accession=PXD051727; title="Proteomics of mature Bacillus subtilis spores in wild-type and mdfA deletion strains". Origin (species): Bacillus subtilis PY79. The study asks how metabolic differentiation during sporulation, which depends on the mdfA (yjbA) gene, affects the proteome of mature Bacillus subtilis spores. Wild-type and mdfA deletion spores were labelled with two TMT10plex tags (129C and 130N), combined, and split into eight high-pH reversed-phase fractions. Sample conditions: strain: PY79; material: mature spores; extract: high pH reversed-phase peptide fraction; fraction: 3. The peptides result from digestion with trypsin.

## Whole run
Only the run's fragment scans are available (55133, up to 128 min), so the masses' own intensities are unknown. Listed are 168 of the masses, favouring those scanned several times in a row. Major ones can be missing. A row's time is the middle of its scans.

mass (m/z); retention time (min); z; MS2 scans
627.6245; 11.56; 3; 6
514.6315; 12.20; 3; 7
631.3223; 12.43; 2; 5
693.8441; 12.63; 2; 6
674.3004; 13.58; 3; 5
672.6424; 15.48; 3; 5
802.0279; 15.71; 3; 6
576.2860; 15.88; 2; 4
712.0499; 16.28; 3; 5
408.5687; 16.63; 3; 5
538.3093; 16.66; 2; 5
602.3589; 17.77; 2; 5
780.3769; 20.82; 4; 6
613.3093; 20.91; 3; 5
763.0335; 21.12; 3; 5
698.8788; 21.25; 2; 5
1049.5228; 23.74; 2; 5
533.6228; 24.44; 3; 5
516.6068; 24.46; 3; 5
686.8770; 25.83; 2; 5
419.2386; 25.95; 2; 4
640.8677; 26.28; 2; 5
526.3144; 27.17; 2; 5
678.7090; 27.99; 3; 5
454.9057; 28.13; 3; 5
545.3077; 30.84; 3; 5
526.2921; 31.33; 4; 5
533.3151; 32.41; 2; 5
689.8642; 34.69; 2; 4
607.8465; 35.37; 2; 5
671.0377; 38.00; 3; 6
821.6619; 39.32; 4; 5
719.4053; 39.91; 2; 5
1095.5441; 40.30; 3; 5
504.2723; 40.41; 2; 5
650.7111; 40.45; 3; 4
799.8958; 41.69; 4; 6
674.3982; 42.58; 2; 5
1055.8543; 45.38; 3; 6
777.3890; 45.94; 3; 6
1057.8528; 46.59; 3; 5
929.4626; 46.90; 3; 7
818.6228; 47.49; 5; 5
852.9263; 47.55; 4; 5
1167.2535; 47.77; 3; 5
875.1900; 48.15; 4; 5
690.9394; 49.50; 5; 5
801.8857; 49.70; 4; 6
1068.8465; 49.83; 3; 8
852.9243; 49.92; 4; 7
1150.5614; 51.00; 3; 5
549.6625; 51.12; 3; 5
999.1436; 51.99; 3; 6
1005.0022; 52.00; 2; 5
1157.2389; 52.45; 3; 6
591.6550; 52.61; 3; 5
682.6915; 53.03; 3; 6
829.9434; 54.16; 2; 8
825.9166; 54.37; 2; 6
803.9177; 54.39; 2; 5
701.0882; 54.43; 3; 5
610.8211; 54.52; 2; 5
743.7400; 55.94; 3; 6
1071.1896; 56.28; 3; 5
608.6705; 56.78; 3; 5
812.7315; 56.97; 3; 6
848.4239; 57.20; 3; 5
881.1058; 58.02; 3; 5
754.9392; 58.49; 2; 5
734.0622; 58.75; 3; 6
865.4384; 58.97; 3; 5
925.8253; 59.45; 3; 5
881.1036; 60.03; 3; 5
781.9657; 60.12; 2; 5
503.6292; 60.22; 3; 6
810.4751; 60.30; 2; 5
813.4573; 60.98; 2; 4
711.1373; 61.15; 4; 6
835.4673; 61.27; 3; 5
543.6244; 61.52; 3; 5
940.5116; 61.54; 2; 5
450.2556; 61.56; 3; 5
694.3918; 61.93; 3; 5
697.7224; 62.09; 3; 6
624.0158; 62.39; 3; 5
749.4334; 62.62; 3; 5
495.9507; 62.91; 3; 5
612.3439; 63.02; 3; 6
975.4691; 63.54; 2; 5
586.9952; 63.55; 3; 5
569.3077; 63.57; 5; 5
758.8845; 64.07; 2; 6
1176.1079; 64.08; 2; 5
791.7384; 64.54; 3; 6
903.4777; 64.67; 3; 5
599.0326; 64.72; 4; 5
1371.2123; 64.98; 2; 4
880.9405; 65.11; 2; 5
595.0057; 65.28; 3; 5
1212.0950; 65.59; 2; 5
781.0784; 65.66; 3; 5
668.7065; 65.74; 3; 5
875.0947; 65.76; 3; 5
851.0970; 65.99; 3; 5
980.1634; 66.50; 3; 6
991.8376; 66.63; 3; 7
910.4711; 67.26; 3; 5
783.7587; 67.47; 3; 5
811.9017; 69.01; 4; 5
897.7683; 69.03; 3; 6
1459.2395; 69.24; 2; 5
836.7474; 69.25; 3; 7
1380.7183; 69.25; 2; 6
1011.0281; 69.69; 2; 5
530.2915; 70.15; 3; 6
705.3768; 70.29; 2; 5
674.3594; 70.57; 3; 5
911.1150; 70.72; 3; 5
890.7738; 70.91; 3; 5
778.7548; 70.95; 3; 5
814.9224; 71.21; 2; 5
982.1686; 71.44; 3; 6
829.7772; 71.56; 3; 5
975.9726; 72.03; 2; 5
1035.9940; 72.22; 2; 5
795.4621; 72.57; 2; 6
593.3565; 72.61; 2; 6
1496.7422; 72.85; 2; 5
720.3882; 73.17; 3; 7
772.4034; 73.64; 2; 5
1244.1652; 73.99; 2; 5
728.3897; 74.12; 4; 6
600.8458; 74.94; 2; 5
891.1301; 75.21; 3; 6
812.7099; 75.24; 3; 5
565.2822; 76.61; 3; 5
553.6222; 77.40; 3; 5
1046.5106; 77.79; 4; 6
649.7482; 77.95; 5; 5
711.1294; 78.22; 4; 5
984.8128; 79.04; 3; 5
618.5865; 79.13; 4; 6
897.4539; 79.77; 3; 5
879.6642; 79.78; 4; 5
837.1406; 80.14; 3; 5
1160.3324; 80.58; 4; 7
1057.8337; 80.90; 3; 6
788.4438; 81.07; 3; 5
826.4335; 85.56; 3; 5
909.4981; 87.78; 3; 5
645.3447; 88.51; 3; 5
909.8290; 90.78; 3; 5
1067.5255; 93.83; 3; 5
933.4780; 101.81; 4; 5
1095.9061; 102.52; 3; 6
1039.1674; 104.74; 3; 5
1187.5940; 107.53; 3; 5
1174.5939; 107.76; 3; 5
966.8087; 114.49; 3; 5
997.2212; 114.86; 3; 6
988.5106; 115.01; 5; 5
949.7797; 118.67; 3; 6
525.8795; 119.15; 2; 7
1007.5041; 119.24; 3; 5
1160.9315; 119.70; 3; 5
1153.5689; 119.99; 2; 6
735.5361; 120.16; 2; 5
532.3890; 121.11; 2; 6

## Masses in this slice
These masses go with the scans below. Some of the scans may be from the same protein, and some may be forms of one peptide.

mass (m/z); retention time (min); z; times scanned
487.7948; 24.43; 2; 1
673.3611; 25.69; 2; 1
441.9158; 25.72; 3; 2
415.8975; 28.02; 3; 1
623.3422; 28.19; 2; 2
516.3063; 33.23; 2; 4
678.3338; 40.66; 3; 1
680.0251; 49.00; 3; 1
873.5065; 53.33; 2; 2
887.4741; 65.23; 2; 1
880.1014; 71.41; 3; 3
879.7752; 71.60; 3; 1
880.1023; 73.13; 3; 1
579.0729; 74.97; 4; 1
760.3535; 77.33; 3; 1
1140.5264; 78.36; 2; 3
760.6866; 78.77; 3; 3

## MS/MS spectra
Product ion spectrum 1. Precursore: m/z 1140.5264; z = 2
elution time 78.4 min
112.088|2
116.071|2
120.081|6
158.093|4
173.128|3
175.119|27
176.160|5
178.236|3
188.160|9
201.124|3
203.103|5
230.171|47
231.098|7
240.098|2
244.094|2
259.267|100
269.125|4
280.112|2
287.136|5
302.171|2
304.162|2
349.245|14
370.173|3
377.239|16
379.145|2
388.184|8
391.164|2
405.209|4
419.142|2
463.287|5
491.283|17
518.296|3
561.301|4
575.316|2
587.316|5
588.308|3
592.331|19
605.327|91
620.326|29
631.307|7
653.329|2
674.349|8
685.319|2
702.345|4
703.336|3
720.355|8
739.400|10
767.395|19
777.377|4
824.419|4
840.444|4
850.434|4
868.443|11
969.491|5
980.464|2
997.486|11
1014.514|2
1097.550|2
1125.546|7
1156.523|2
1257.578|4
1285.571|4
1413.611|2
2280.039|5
Fragment ions: Imm-R-NH3 112.088, Imm-F 120.081, y1-NH3 158.093, internal SL-CO 173.128, y1 175.119, internal SL 201.124, internal TE-CO 203.103, whole tag 230.171, internal TE 231.098, internal NE 244.094, y2-NH3 287.136, internal SLT 302.171, y2 304.162, a1 349.245, b1 377.239, internal C[+57.0215]FA 379.145, y3-NH3 388.184, internal NEF 391.164, y3 405.209, a2 463.287, b2 491.283, y4 518.296, y5-H2O 587.316, a3 592.331, y5 605.327, b3 620.326, y6-H2O 702.345, y6 720.355, a4 739.400, b4 767.395, y7 777.377, a5 840.444, b5-H2O 850.434, b5 868.443, a6 969.491, b6-NH3 980.464, b6 997.486, a7 1097.550, b7 1125.546, a8 1257.578, b8 1285.571, parent 2280.039
Candidates:
- [+229.1629]-FNEFTEQC[+57.0215]FAGN[+0.9840]SLTER (confidence 99%)

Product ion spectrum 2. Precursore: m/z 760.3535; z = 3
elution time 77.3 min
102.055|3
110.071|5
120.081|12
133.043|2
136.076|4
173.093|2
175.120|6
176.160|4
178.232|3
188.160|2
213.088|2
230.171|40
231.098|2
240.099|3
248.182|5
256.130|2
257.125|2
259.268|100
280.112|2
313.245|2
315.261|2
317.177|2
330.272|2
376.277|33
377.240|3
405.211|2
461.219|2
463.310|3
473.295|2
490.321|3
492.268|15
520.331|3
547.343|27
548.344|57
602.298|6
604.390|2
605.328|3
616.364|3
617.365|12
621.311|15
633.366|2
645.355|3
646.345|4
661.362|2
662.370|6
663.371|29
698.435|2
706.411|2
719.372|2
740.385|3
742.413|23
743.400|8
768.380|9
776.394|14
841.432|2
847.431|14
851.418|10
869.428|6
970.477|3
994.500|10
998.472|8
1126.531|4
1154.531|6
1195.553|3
Against scan 1, the neutral mass is about 1.00 Da lighter. The peaks in common include scan 1's b1, y1, y3 and y5. Shifted by that mass: scan 1's y6 to 719.372, y7 to 776.394.
Fragment ions: Imm-E 102.055, Imm-F 120.081, Imm-C(cam) 133.043, y1 175.120, whole tag 230.171, b1 377.240, y3 405.211, y5 605.328, y6 719.372, y7 776.394, y8 847.431, b5-NH3 851.418, y9 994.500, y10 1154.531
Candidates:
- [+229.1629]-FNEFTEQC[+57.0215]FAGNSLTER (confidence 90%)

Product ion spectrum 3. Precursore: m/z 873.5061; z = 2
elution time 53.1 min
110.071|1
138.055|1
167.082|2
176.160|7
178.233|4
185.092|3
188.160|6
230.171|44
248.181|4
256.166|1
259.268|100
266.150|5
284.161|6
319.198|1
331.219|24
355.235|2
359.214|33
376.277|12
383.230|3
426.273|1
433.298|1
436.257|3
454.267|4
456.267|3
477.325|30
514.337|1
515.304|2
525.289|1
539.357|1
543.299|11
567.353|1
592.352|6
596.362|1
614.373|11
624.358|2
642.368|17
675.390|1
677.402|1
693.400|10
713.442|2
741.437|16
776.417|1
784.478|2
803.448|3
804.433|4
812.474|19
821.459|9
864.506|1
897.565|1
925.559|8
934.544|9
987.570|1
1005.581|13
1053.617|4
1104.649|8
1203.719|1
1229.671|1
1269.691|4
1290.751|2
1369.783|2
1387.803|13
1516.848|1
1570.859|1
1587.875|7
Fragment ions: internal PS-H2O 167.082, internal PS 185.092, whole tag 230.171, internal PSV-H2O 266.150, internal PSV 284.161, a1 331.219, b1 359.214, y1 376.277, internal PSVV 383.230, internal PSVVA 454.267, b2 456.267, y2 477.325, a3 515.304, b3-H2O 525.289, b3 543.299, internal PSVVAL 567.353, y3 592.352, a4 614.373, b4-H2O 624.358, b4 642.368, y4-H2O 675.390, y4 693.400, a5 713.442, b5 741.437, a6 784.478, y5-H2O 803.448, y5-NH3 804.433, b6 812.474, y5 821.459, parent-H2O++ 864.506, a7 897.565, b7 925.559, y6 934.544, y7-H2O 987.570, y7 1005.581, b8 1053.617, y8 1104.649, y9 1203.719, b10 1269.691, y10 1290.751, y11-H2O 1369.783, y11 1387.803
Candidates:
- [+229.1629]-EPSVVALQTDTK[+229.1629] (confidence 99%)

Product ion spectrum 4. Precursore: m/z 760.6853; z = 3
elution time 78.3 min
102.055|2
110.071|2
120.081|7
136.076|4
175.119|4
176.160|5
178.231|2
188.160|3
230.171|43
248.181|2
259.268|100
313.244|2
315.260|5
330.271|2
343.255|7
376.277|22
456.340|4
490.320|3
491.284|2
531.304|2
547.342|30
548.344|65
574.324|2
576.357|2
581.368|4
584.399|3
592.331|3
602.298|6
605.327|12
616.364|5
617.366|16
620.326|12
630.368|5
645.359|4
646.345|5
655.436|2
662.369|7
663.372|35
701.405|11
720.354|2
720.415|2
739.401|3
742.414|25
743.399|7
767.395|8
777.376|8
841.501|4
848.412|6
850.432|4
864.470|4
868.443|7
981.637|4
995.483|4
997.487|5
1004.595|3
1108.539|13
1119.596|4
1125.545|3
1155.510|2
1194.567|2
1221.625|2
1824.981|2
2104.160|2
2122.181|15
Same neutral mass as scan 1, in a different charge state and at about the same time. The peaks in common include scan 1's b4, b5, b6, b7, y1, y5, y6 and y7.
Fragment ions: Imm-E 102.055, Imm-F 120.081, y1 175.119, whole tag 230.171, b2 491.284, a3 592.331, y5 605.327, b3 620.326, y6 720.354, a4 739.401, b4 767.395, y7 777.376, y8 848.412, b5-H2O 850.432, b5 868.443, y9 995.483, b6 997.487, b7 1125.545, y10 1155.510
Candidates:
- [+229.1629]-FNEFTEQC[+57.0215]FAGN[+0.9840]SLTER (confidence 90%)

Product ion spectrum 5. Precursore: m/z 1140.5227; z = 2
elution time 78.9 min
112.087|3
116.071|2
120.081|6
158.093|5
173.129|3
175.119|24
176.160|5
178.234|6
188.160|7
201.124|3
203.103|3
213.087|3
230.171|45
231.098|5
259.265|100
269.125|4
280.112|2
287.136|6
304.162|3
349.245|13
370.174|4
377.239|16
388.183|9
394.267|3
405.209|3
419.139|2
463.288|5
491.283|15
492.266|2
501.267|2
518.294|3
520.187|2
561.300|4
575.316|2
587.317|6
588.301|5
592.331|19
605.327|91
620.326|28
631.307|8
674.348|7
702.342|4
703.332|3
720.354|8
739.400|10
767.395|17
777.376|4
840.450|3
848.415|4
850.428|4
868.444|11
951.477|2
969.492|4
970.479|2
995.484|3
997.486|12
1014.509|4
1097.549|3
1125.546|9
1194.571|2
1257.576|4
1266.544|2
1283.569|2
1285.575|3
The same neutral mass as scan 4, at another charge. Shared peaks include scan 4's b6, b7, y1, y5, y6, y7, y8 and y9.
Fragment ions: Imm-R-NH3 112.087, Imm-F 120.081, y1-NH3 158.093, internal SL-CO 173.129, y1 175.119, internal SL 201.124, internal TE-CO 203.103, internal TE-H2O 213.087, whole tag 230.171, internal TE 231.098, y2-NH3 287.136, y2 304.162, a1 349.245, b1 377.239, y3-NH3 388.183, y3 405.209, a2 463.288, b2 491.283, y4-NH3 501.267, y4 518.294, y5-H2O 587.317, y5-NH3 588.301, a3 592.331, y5 605.327, b3 620.326, y6-H2O 702.342, y6-NH3 703.332, y6 720.354, a4 739.400, b4 767.395, y7 777.376, a5 840.450, y8 848.415, b5-H2O 850.428, b5 868.444, a6 969.492, y9 995.484, b6 997.486, a7 1097.549, b7 1125.546, a8 1257.576, y11-NH3 1266.544, y11 1283.569, b8 1285.575
Candidates:
- [+229.1629]-FNEFTEQC[+57.0215]FAGN[+0.9840]SLTER (confidence 99%)

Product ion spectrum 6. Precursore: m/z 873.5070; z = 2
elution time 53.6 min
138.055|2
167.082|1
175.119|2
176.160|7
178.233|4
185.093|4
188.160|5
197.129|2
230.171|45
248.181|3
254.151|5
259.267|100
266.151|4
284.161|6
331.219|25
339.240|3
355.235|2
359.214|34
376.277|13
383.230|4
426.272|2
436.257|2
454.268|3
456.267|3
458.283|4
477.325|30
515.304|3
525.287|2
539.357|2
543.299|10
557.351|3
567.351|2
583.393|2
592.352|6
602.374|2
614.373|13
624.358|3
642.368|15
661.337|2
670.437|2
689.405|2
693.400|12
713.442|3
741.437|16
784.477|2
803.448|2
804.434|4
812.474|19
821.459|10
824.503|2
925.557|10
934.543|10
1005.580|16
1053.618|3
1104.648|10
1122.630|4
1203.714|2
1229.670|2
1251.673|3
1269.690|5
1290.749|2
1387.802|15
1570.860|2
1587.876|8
The same precursor as scan 3. Recurring here: scan 3's y4, y5, y6, y7, y8, y9, y10 and y11.
Fragment ions: internal PS-H2O 167.082, internal PS 185.093, whole tag 230.171, internal PSV-H2O 266.151, internal PSV 284.161, a1 331.219, b1 359.214, y1 376.277, internal PSVV 383.230, internal PSVVA 454.268, b2 456.267, y2 477.325, a3 515.304, b3-H2O 525.287, b3 543.299, internal PSVVAL 567.351, y3 592.352, a4 614.373, b4-H2O 624.358, b4 642.368, y4 693.400, a5 713.442, b5 741.437, a6 784.477, y5-H2O 803.448, y5-NH3 804.434, b6 812.474, y5 821.459, b7 925.557, y6 934.543, y7 1005.580, b8 1053.618, y8 1104.648, y9 1203.714, b10-H2O 1251.673, b10 1269.690, y10 1290.749, y11 1387.802
Candidates:
- [+229.1629]-EPSVVALQTDTK[+229.1629] (confidence 99%)

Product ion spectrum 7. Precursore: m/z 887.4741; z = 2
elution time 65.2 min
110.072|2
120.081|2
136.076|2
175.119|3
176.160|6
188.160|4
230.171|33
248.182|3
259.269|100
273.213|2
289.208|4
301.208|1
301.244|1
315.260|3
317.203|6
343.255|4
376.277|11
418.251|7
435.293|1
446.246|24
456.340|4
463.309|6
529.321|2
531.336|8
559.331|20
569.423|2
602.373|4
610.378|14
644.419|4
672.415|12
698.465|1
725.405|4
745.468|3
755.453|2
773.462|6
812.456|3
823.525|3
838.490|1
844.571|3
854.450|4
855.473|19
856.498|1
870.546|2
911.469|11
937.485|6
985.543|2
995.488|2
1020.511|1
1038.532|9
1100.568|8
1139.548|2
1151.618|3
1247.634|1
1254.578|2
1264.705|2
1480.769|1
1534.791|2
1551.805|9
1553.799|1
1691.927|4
Fragment ions: Imm-F 120.081, whole tag 230.171, a1 289.208, b1 317.203, y1 376.277, a2 418.251, b2 446.246, y2 463.309, a3 531.336, b3 559.331, y3 610.378, a4 644.419, b4 672.415, y4 725.405, a5 745.468, b5-H2O 755.453, b5 773.462, y5 854.450, parent-CH4SO++ 855.473, b6-CH4SO 856.498, y6-CH4SO 937.485, b7-CH4SO 985.543, y7-CH4SO 1038.532, b8-CH4SO 1100.568, y8-CH4SO 1151.618, b9-CH4SO 1247.634, y9-CH4SO 1264.705
Candidates:
- [+229.1629]-SELLTM[+15.9949]EDFSK[+229.1629] (confidence 99%)

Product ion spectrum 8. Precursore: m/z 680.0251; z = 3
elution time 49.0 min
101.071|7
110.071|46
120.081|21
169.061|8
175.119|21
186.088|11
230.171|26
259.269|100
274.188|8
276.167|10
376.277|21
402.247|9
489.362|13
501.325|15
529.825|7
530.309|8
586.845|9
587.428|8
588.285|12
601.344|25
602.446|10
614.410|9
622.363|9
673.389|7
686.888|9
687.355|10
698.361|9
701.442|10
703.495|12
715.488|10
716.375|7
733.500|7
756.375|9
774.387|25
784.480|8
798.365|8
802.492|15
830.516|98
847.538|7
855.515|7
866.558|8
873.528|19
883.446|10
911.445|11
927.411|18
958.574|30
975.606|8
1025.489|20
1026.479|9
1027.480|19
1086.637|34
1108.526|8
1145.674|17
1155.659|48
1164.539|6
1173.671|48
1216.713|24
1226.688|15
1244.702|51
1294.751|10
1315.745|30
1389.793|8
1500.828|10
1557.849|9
Fragment ions: Imm-H 110.071, whole tag 230.171, y1 376.277, y2 489.362, b3 588.285, y3 602.446, b4 687.355, y4 703.495, b5-H2O 756.375, b5 774.387, y5 866.558, a6 883.446, b6 911.445, b7 1025.489, b8-CH4SO 1108.526
Candidates:
- [+229.1629]-NDEVSHNM[+15.9949]YTLLK[+229.1629] (confidence 99%)
Looks chimeric with: [+229.1629]-GITISTAHVEYETETR (3+), giving y1 175.119, y2 276.167, b3 501.325, b4 614.410, b5 701.442, y6 798.365, b6 802.492, b7 873.528, y7 927.411, y8 1026.479

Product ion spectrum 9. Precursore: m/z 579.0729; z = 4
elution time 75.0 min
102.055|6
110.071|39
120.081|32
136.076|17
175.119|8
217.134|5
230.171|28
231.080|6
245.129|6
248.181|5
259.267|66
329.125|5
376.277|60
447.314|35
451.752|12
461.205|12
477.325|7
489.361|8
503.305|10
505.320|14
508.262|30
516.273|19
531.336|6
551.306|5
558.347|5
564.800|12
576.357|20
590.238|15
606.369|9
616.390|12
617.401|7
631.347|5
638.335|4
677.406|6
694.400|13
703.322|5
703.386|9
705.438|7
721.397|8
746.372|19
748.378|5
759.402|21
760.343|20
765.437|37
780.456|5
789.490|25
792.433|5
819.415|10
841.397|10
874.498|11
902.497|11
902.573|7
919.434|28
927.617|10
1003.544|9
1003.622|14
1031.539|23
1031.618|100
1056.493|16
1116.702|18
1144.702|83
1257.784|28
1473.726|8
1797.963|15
Fragment ions: Imm-E 102.055, Imm-H 110.071, y1 175.119, whole tag 230.171, y5 631.347, y7 759.402, b3 789.490, b4 902.573, y8 919.434, a5 1003.622, b5 1031.618, y9 1056.493, a6 1116.702, b6 1144.702, b7 1257.784, b12 1797.963
Candidates:
- [+229.1629]-K[+229.1629]SDIELIHC[+57.0215]GADLVER (confidence 99%)
Looks chimeric with: [+229.1629]-TVTYAHEPFTDFTEAK[+229.1629] (4+), giving y1 376.277, y2 447.314, b3 531.336, y3 576.357, y4 677.406, b4 694.400, b5 765.437, b6 902.497, b7 1031.539

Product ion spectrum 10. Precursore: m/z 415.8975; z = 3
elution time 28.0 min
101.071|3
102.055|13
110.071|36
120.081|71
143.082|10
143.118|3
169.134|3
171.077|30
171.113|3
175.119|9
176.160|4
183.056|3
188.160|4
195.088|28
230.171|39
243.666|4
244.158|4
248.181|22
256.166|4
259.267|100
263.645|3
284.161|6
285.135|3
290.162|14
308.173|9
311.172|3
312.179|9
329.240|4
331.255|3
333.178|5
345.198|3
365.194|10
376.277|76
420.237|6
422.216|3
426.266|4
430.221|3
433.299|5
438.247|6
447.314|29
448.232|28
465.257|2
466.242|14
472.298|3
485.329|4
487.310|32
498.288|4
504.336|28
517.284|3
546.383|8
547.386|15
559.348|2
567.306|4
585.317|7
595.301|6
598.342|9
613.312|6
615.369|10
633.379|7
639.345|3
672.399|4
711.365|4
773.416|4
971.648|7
Fragment ions: Imm-Q 101.071, Imm-E 102.055, Imm-H 110.071, Imm-F 120.081, internal GL-CO 143.118, internal GL 171.113, b2 195.088, whole tag 230.171, y2-NH3++ 244.158, b3-H2O 290.162, b3 308.173, b4 365.194, y1 376.277, a5 438.247, b5-H2O 448.232, b5 466.242, y2-NH3 487.310, y2 504.336, a6 585.317, b6-H2O 595.301, b6 613.312, y3-H2O 615.369, y3 633.379
Candidates:
- HGLGTFEQK[+229.1629] (confidence 99%)

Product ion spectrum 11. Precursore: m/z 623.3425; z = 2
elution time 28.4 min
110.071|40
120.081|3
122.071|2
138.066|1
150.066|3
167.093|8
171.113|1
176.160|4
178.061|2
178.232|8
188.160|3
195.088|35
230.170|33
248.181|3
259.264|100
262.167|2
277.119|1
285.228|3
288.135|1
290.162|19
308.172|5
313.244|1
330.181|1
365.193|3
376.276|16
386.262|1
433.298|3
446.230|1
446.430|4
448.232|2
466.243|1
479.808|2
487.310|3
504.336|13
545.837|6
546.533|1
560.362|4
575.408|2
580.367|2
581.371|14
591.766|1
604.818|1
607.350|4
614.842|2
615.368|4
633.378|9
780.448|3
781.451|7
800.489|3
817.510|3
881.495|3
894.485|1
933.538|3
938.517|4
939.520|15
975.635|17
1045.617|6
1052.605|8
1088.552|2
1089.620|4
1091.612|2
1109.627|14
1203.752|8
Same neutral mass as scan 10, at another charge and at about the same time. The peaks in common include that scan's b2, b3, b4, b5, y1, y2 and y3.
Fragment ions: Imm-H 110.071, Imm-F 120.081, a2 167.093, b2 195.088, whole tag 230.170, b3-H2O 290.162, b3 308.172, b4 365.193, y1 376.276, b5-H2O 448.232, b5 466.243, y2-NH3 487.310, y2 504.336, y3-H2O 615.368, y3 633.378, y4 780.448, y5 881.495, y6 938.517
Candidates:
- HGLGTFEQK[+229.1629] (confidence 99%)

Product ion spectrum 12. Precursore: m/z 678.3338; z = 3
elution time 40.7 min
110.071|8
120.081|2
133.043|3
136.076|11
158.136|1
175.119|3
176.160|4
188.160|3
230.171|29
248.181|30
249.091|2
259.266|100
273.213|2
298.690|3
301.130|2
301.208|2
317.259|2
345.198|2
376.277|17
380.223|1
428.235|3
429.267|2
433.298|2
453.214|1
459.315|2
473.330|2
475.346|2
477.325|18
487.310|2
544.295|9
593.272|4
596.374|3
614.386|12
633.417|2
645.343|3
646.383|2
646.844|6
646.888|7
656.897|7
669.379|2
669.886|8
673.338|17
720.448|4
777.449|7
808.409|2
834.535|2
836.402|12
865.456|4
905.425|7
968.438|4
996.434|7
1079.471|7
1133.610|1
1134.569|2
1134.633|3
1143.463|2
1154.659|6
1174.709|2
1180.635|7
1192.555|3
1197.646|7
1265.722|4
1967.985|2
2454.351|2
Fragment ions: Imm-H 110.071, Imm-C(cam) 133.043, Imm-Y 136.076, whole tag 230.171, a1 273.213, y3-H2O++ 298.690, b1 301.208, y1 376.277, y4-H2O++ 380.223, b2 429.267, y2-H2O 459.315, y2 477.325, b3 544.295, y3-H2O 596.374, y3 614.386, a4 645.343, b4 673.338, y4 777.449, a5 808.409, b5 836.402, a6 968.438, b6 996.434, b7-CH4SO 1079.471, b7 1143.463, b8-CH4SO 1192.555
Candidates:
- [+229.1629]-AQDEYC[+57.0215]M[+15.9949]IYHTK[+229.1629] (confidence 99%)

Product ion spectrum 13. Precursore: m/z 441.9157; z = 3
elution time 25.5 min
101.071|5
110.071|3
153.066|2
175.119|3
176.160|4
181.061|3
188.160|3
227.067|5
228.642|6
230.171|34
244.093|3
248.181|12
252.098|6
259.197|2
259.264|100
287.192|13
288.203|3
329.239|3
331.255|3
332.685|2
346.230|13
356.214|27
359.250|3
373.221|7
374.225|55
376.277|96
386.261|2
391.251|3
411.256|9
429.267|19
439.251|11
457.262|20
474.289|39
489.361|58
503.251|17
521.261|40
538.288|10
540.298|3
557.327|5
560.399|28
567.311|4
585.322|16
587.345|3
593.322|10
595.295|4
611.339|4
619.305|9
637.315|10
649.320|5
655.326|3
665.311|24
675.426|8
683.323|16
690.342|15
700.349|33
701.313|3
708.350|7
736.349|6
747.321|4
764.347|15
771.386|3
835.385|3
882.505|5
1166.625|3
Fragment ions: Imm-Q 101.071, whole tag 230.171, internal QD 244.093, a1 259.197, b1 287.192, a2 346.230, b2-H2O 356.214, y1-NH3 359.250, b2 374.225, y1 376.277, b3-CH4SO 457.262, y2 489.361, b3-H2O 503.251, b3 521.261, y3 560.399, b4-CH4SO 585.322, b4 649.320, y4 675.426, b5-CH4SO 700.349, a5 736.349, b5-NH3 747.321, b5 764.347, b6-CH4SO 771.386, b6 835.385
Candidates:
- [+229.1629]-GSM[+15.9949]QDALK[+229.1629] (confidence 99%)

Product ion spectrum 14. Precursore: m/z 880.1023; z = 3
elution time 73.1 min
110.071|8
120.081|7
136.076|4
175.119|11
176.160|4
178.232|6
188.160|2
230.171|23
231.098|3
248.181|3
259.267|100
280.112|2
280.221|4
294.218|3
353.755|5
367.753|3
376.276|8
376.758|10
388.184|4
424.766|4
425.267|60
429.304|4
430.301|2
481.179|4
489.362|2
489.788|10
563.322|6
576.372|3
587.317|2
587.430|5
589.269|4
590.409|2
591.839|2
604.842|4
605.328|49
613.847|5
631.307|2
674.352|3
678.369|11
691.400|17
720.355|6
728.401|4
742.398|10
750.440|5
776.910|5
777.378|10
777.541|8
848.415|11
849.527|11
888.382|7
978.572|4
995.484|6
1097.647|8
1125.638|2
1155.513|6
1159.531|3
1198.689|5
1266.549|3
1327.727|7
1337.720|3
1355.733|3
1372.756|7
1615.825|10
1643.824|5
Compared with scan 1, the neutral mass is about 358.25 Da heavier. Shared peaks include scan 1's y1, y5, y6 and y7. Shifted by that mass: that scan's b2 to 849.527 (b3 here), b3 to 978.572 (b4 here), b4 to 1125.638 (b5 here), b6 to 1355.733 (b7 here), b8 to 1643.824 (b9 here).
Fragment ions: Imm-F 120.081, y1 175.119, whole tag 230.171, internal TE 231.098, b1++ 294.218, b2++ 367.753, y3-NH3 388.184, b3++ 425.267, b4++ 489.788, b5++ 563.322, y5-H2O 587.317, b1 587.430, b6-H2O++ 604.842, y5 605.328, b6++ 613.847, b7++ 678.369, y6 720.355, b8++ 742.398, y7 777.378, y8 848.415, b3 849.527, b4 978.572, y9 995.484, a5 1097.647, b5 1125.638, y10 1155.513, y11-NH3 1266.549, a7 1327.727, b7-H2O 1337.720, b7 1355.733, a9 1615.825, b9 1643.824
Candidates:
- [+229.1629]-K[+229.1629]FN[+0.9840]EFTEQC[+57.0215]FAGN[+0.9840]SLTER (confidence 99%)

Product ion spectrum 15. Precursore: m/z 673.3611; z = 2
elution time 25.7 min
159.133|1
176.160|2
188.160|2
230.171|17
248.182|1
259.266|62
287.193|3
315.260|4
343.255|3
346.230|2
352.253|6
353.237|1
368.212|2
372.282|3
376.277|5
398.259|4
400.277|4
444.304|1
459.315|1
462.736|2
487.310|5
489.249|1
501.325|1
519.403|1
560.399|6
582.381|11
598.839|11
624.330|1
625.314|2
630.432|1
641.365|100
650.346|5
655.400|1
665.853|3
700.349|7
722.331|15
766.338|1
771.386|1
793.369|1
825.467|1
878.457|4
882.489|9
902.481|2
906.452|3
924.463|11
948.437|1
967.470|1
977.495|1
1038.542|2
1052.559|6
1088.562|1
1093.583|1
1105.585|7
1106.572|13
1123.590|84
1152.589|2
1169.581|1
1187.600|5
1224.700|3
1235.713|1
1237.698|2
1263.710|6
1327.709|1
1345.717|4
Fragment ions: whole tag 230.171, b1 287.193, a2 346.230, y1 376.277, y3 560.399, parent-CH4SO++ 641.365, b5-CH4SO 722.331, b6-CH4SO 793.369, y5 825.467, b7-CH4SO 906.452, parent 1345.717
Candidates:
- [+229.1629]-GSM[+15.9949]QDALK[+229.1629] with a sodium ion in place of a proton (+21.982 Da) (unlocalised) (confidence 25%)
- anything else (confidence 75%)

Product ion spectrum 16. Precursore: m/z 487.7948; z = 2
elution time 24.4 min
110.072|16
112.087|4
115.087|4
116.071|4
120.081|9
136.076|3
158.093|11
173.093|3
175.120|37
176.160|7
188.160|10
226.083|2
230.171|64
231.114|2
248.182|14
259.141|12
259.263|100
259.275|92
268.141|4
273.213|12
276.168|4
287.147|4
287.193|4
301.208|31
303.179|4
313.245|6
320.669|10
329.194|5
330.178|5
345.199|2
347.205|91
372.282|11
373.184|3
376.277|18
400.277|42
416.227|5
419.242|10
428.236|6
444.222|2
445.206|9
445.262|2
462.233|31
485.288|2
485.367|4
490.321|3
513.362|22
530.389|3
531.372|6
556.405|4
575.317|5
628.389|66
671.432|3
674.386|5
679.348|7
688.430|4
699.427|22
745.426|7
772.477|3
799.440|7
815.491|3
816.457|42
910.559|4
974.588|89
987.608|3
Fragment ions: Imm-R-NH3 112.087, y1-NH3 158.093, internal AT 173.093, y1 175.120, whole tag 230.171, y2-NH3 259.141, a1 273.213, y2 276.168, b1 301.208, y3-H2O 329.194, y3-NH3 330.178, y3 347.205, a2 372.282, b2 400.277, y4-H2O 444.222, y4-NH3 445.206, y4 462.233, a3 485.367, b3 513.362, y5 575.317, b4 628.389, a5 671.432, y6 674.386, b5 699.427, parent 974.588
Candidates:
- [+229.1629]-AVIDATR (confidence 99%)

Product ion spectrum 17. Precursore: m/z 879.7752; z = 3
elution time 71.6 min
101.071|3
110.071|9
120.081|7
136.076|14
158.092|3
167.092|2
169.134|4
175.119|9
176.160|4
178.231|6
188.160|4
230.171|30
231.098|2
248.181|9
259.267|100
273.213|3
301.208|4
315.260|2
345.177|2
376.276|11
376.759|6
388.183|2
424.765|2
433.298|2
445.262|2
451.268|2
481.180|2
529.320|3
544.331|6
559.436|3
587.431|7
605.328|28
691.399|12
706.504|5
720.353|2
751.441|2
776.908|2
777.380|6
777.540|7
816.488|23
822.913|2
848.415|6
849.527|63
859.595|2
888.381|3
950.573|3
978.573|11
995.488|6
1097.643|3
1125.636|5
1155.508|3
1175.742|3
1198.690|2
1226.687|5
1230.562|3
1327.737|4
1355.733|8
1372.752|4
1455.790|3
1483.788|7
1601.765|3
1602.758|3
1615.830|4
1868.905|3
Relative to scan 14, the neutral mass is about 0.98 Da lighter. Recurring here: scan 14's b1, b3, b4, b5, b7, y1 and y5.
Fragment ions: Imm-Q 101.071, Imm-F 120.081, y1-NH3 158.092, y1 175.119, whole tag 230.171, y3-NH3 388.183, a1 559.436, b1 587.431, y5 605.328, a2 706.504, b3 849.527, a4 950.573, b4 978.573, a5 1097.643, b5 1125.636, a6 1198.690, b6 1226.687, a7 1327.737, b7 1355.733, a8 1455.790, b8 1483.788
Candidates:
- [+229.1629]-K[+229.1629]FN[+0.9840]EFTEQC[+57.0215]FAGNSLTER (confidence 50%)
- [+229.1629]-K[+229.1629]FNEFTEQC[+57.0215]FAGN[+0.9840]SLTER (confidence 50%)

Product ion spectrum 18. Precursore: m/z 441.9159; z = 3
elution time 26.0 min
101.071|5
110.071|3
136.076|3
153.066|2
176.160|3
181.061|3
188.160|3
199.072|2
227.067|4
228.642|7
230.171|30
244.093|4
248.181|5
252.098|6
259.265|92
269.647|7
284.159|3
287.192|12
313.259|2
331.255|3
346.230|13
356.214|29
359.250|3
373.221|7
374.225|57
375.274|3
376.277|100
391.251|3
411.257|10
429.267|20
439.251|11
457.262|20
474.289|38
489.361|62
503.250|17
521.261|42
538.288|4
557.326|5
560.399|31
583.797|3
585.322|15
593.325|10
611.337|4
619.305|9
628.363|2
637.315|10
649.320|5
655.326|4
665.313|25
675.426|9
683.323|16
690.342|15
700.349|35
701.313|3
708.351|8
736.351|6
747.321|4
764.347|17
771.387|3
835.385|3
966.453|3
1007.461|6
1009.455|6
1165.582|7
The same precursor as scan 13. Recurring here: scan 13's b3, b4, b5, b6, y1, y2, y3 and y4.
Fragment ions: Imm-Q 101.071, whole tag 230.171, internal QD 244.093, b1 287.192, a2 346.230, b2-H2O 356.214, y1-NH3 359.250, b2 374.225, y1 376.277, b3-CH4SO 457.262, y2 489.361, b3-H2O 503.250, b3 521.261, y3 560.399, b4-CH4SO 585.322, b4 649.320, y4 675.426, b5-CH4SO 700.349, a5 736.351, b5-NH3 747.321, b5 764.347, b6-CH4SO 771.387, b6 835.385
Candidates:
- [+229.1629]-GSM[+15.9949]QDALK[+229.1629] (confidence 99%)

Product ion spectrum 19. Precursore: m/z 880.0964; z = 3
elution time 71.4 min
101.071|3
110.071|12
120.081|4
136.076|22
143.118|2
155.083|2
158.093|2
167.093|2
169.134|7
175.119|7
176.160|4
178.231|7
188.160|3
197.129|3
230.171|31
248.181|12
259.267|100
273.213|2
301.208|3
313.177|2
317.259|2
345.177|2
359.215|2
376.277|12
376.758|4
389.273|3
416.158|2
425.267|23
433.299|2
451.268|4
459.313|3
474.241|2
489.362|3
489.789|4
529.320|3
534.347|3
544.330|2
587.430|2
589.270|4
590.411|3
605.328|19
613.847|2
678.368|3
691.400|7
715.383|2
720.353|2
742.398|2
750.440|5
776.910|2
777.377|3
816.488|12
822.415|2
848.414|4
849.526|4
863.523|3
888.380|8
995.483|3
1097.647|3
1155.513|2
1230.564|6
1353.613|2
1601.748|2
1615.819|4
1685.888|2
Same precursor as scan 14, but 2 min earlier. The peaks in common include that scan's b8++, y1, y5, y6, y7, y8, y9 and y10.
Fragment ions: Imm-Q 101.071, Imm-F 120.081, y1-NH3 158.093, y1 175.119, whole tag 230.171, b3++ 425.267, b4++ 489.789, b1 587.430, y5 605.328, b6++ 613.847, b7++ 678.368, y6 720.353, b8++ 742.398, y7 777.377, b9++ 822.415, y8 848.414, b3 849.526, y9 995.483, y10 1155.513
Candidates:
- [+229.1629]-K[+229.1629]FN[+0.9840]EFTEQC[+57.0215]FAGN[+0.9840]SLTER (confidence 98%)

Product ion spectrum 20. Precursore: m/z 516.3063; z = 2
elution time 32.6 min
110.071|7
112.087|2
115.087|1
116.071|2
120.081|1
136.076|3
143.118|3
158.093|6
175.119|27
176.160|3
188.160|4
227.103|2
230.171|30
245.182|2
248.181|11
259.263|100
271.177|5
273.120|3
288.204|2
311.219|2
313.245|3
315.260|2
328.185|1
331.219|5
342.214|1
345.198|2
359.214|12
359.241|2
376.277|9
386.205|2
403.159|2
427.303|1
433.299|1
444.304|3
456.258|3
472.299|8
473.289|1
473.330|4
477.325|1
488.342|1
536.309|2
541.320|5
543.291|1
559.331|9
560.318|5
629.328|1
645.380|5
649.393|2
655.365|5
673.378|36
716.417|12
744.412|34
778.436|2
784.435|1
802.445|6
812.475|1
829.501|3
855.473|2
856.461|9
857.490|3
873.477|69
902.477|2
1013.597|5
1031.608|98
Fragment ions: Imm-R-NH3 112.087, y1-NH3 158.093, y1 175.119, whole tag 230.171, y2-NH3 271.177, internal SNA 273.120, y2 288.204, a1 331.219, y3-NH3 342.214, b1 359.214, y3 359.241, internal ISNA 386.205, a2 444.304, y4-NH3 456.258, b2 472.299, y4 473.289, b3-H2O 541.320, y5-NH3 543.291, b3 559.331, y5 560.318, a4 645.380, b4-H2O 655.365, b4 673.378, a5 716.417, b5 744.412, a6 829.501, b6 857.490, parent 1031.608
Candidates:
- [+229.1629]-EISNALR (confidence 99%)

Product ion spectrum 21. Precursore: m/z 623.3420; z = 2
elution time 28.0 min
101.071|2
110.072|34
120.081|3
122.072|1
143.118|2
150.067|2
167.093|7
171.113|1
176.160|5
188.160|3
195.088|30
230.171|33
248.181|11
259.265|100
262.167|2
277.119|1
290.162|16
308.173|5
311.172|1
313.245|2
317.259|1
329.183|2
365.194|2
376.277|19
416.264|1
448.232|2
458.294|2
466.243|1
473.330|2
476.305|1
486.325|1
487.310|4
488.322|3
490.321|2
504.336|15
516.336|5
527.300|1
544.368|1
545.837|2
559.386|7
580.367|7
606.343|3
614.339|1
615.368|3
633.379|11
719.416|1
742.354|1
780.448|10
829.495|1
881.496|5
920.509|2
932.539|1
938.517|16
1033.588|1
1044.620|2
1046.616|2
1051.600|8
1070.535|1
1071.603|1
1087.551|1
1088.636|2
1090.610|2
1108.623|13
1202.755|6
The same precursor as scan 11 and at about the same time. The peaks in common include scan 11's b4, b5, y1, y2, y3, y4, y5 and y6.
Fragment ions: Imm-Q 101.071, Imm-H 110.072, Imm-F 120.081, internal GL-CO 143.118, a2 167.093, internal GL 171.113, b2 195.088, whole tag 230.171, internal FE 277.119, b3-H2O 290.162, b3 308.173, internal GLGT 329.183, b4 365.194, y1 376.277, b5-H2O 448.232, b5 466.243, y2-H2O 486.325, y2-NH3 487.310, y2 504.336, parent-H2O++ 614.339, y3-H2O 615.368, y3 633.379, b7 742.354, y4 780.448, y5 881.496, y6-H2O 920.509, y6 938.517, y7-H2O 1033.588, y7 1051.600, y8-H2O 1090.610, y8 1108.623
Candidates:
- HGLGTFEQK[+229.1629] (confidence 99%)

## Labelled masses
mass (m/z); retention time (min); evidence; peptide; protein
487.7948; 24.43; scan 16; [+229.1629]-AVIDATR; mreB
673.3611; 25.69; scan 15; [+229.1629]-GSM[+15.9949]QDALK[+229.1629], carrying a sodium ion in place of a proton (+21.982 Da) at an undetermined site (only a guess); yurZ, if the peptide is right
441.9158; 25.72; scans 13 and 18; [+229.1629]-GSM[+15.9949]QDALK[+229.1629]; yurZ
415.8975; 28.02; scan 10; HGLGTFEQK[+229.1629]; yurZ
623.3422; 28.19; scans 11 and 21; HGLGTFEQK[+229.1629]; yurZ
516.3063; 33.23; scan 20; [+229.1629]-EISNALR; mreB
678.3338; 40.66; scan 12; [+229.1629]-AQDEYC[+57.0215]M[+15.9949]IYHTK[+229.1629]; yurZ
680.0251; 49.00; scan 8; [+229.1629]-NDEVSHNM[+15.9949]YTLLK[+229.1629]; clsB
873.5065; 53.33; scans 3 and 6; [+229.1629]-EPSVVALQTDTK[+229.1629]; mreB
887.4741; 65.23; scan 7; [+229.1629]-SELLTM[+15.9949]EDFSK[+229.1629]; clsB
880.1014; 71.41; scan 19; [+229.1629]-K[+229.1629]FN[+0.9840]EFTEQC[+57.0215]FAGN[+0.9840]SLTER; yurZ
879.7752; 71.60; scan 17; [+229.1629]-K[+229.1629]FN[+0.9840]EFTEQC[+57.0215]FAGNSLTER (site uncertain); yurZ
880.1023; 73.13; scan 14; [+229.1629]-K[+229.1629]FN[+0.9840]EFTEQC[+57.0215]FAGN[+0.9840]SLTER; yurZ
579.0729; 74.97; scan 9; [+229.1629]-K[+229.1629]SDIELIHC[+57.0215]GADLVER; clsB
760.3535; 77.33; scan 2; [+229.1629]-FNEFTEQC[+57.0215]FAGNSLTER; yurZ
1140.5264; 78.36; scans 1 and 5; [+229.1629]-FNEFTEQC[+57.0215]FAGN[+0.9840]SLTER; yurZ
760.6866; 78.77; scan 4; [+229.1629]-FNEFTEQC[+57.0215]FAGN[+0.9840]SLTER; yurZ

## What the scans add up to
- Scans 1, 2, 4, 5, 10, 11, 12, 13, 14, 17, 18, 19 and 21: 5 peptides of Uncharacterized protein YurZ (yurZ, O32166). These scans cover residues 11-18, 22-30, 37-54 and 67-78 of its 125 residues. Scan 15 may belong here too.
- Scans 3, 6, 16 and 20: 3 peptides of Cell shape-determining protein MreB (mreB, Q01465). These scans cover residues 31-42, 118-124 and 248-254 of its 337 residues.
- Scans 7, 8 and 9: 3 peptides of Minor cardiolipin synthase ClsB (clsB, P45865). These scans cover residues 42-57, 78-90 and 369-379 of its 398 residues.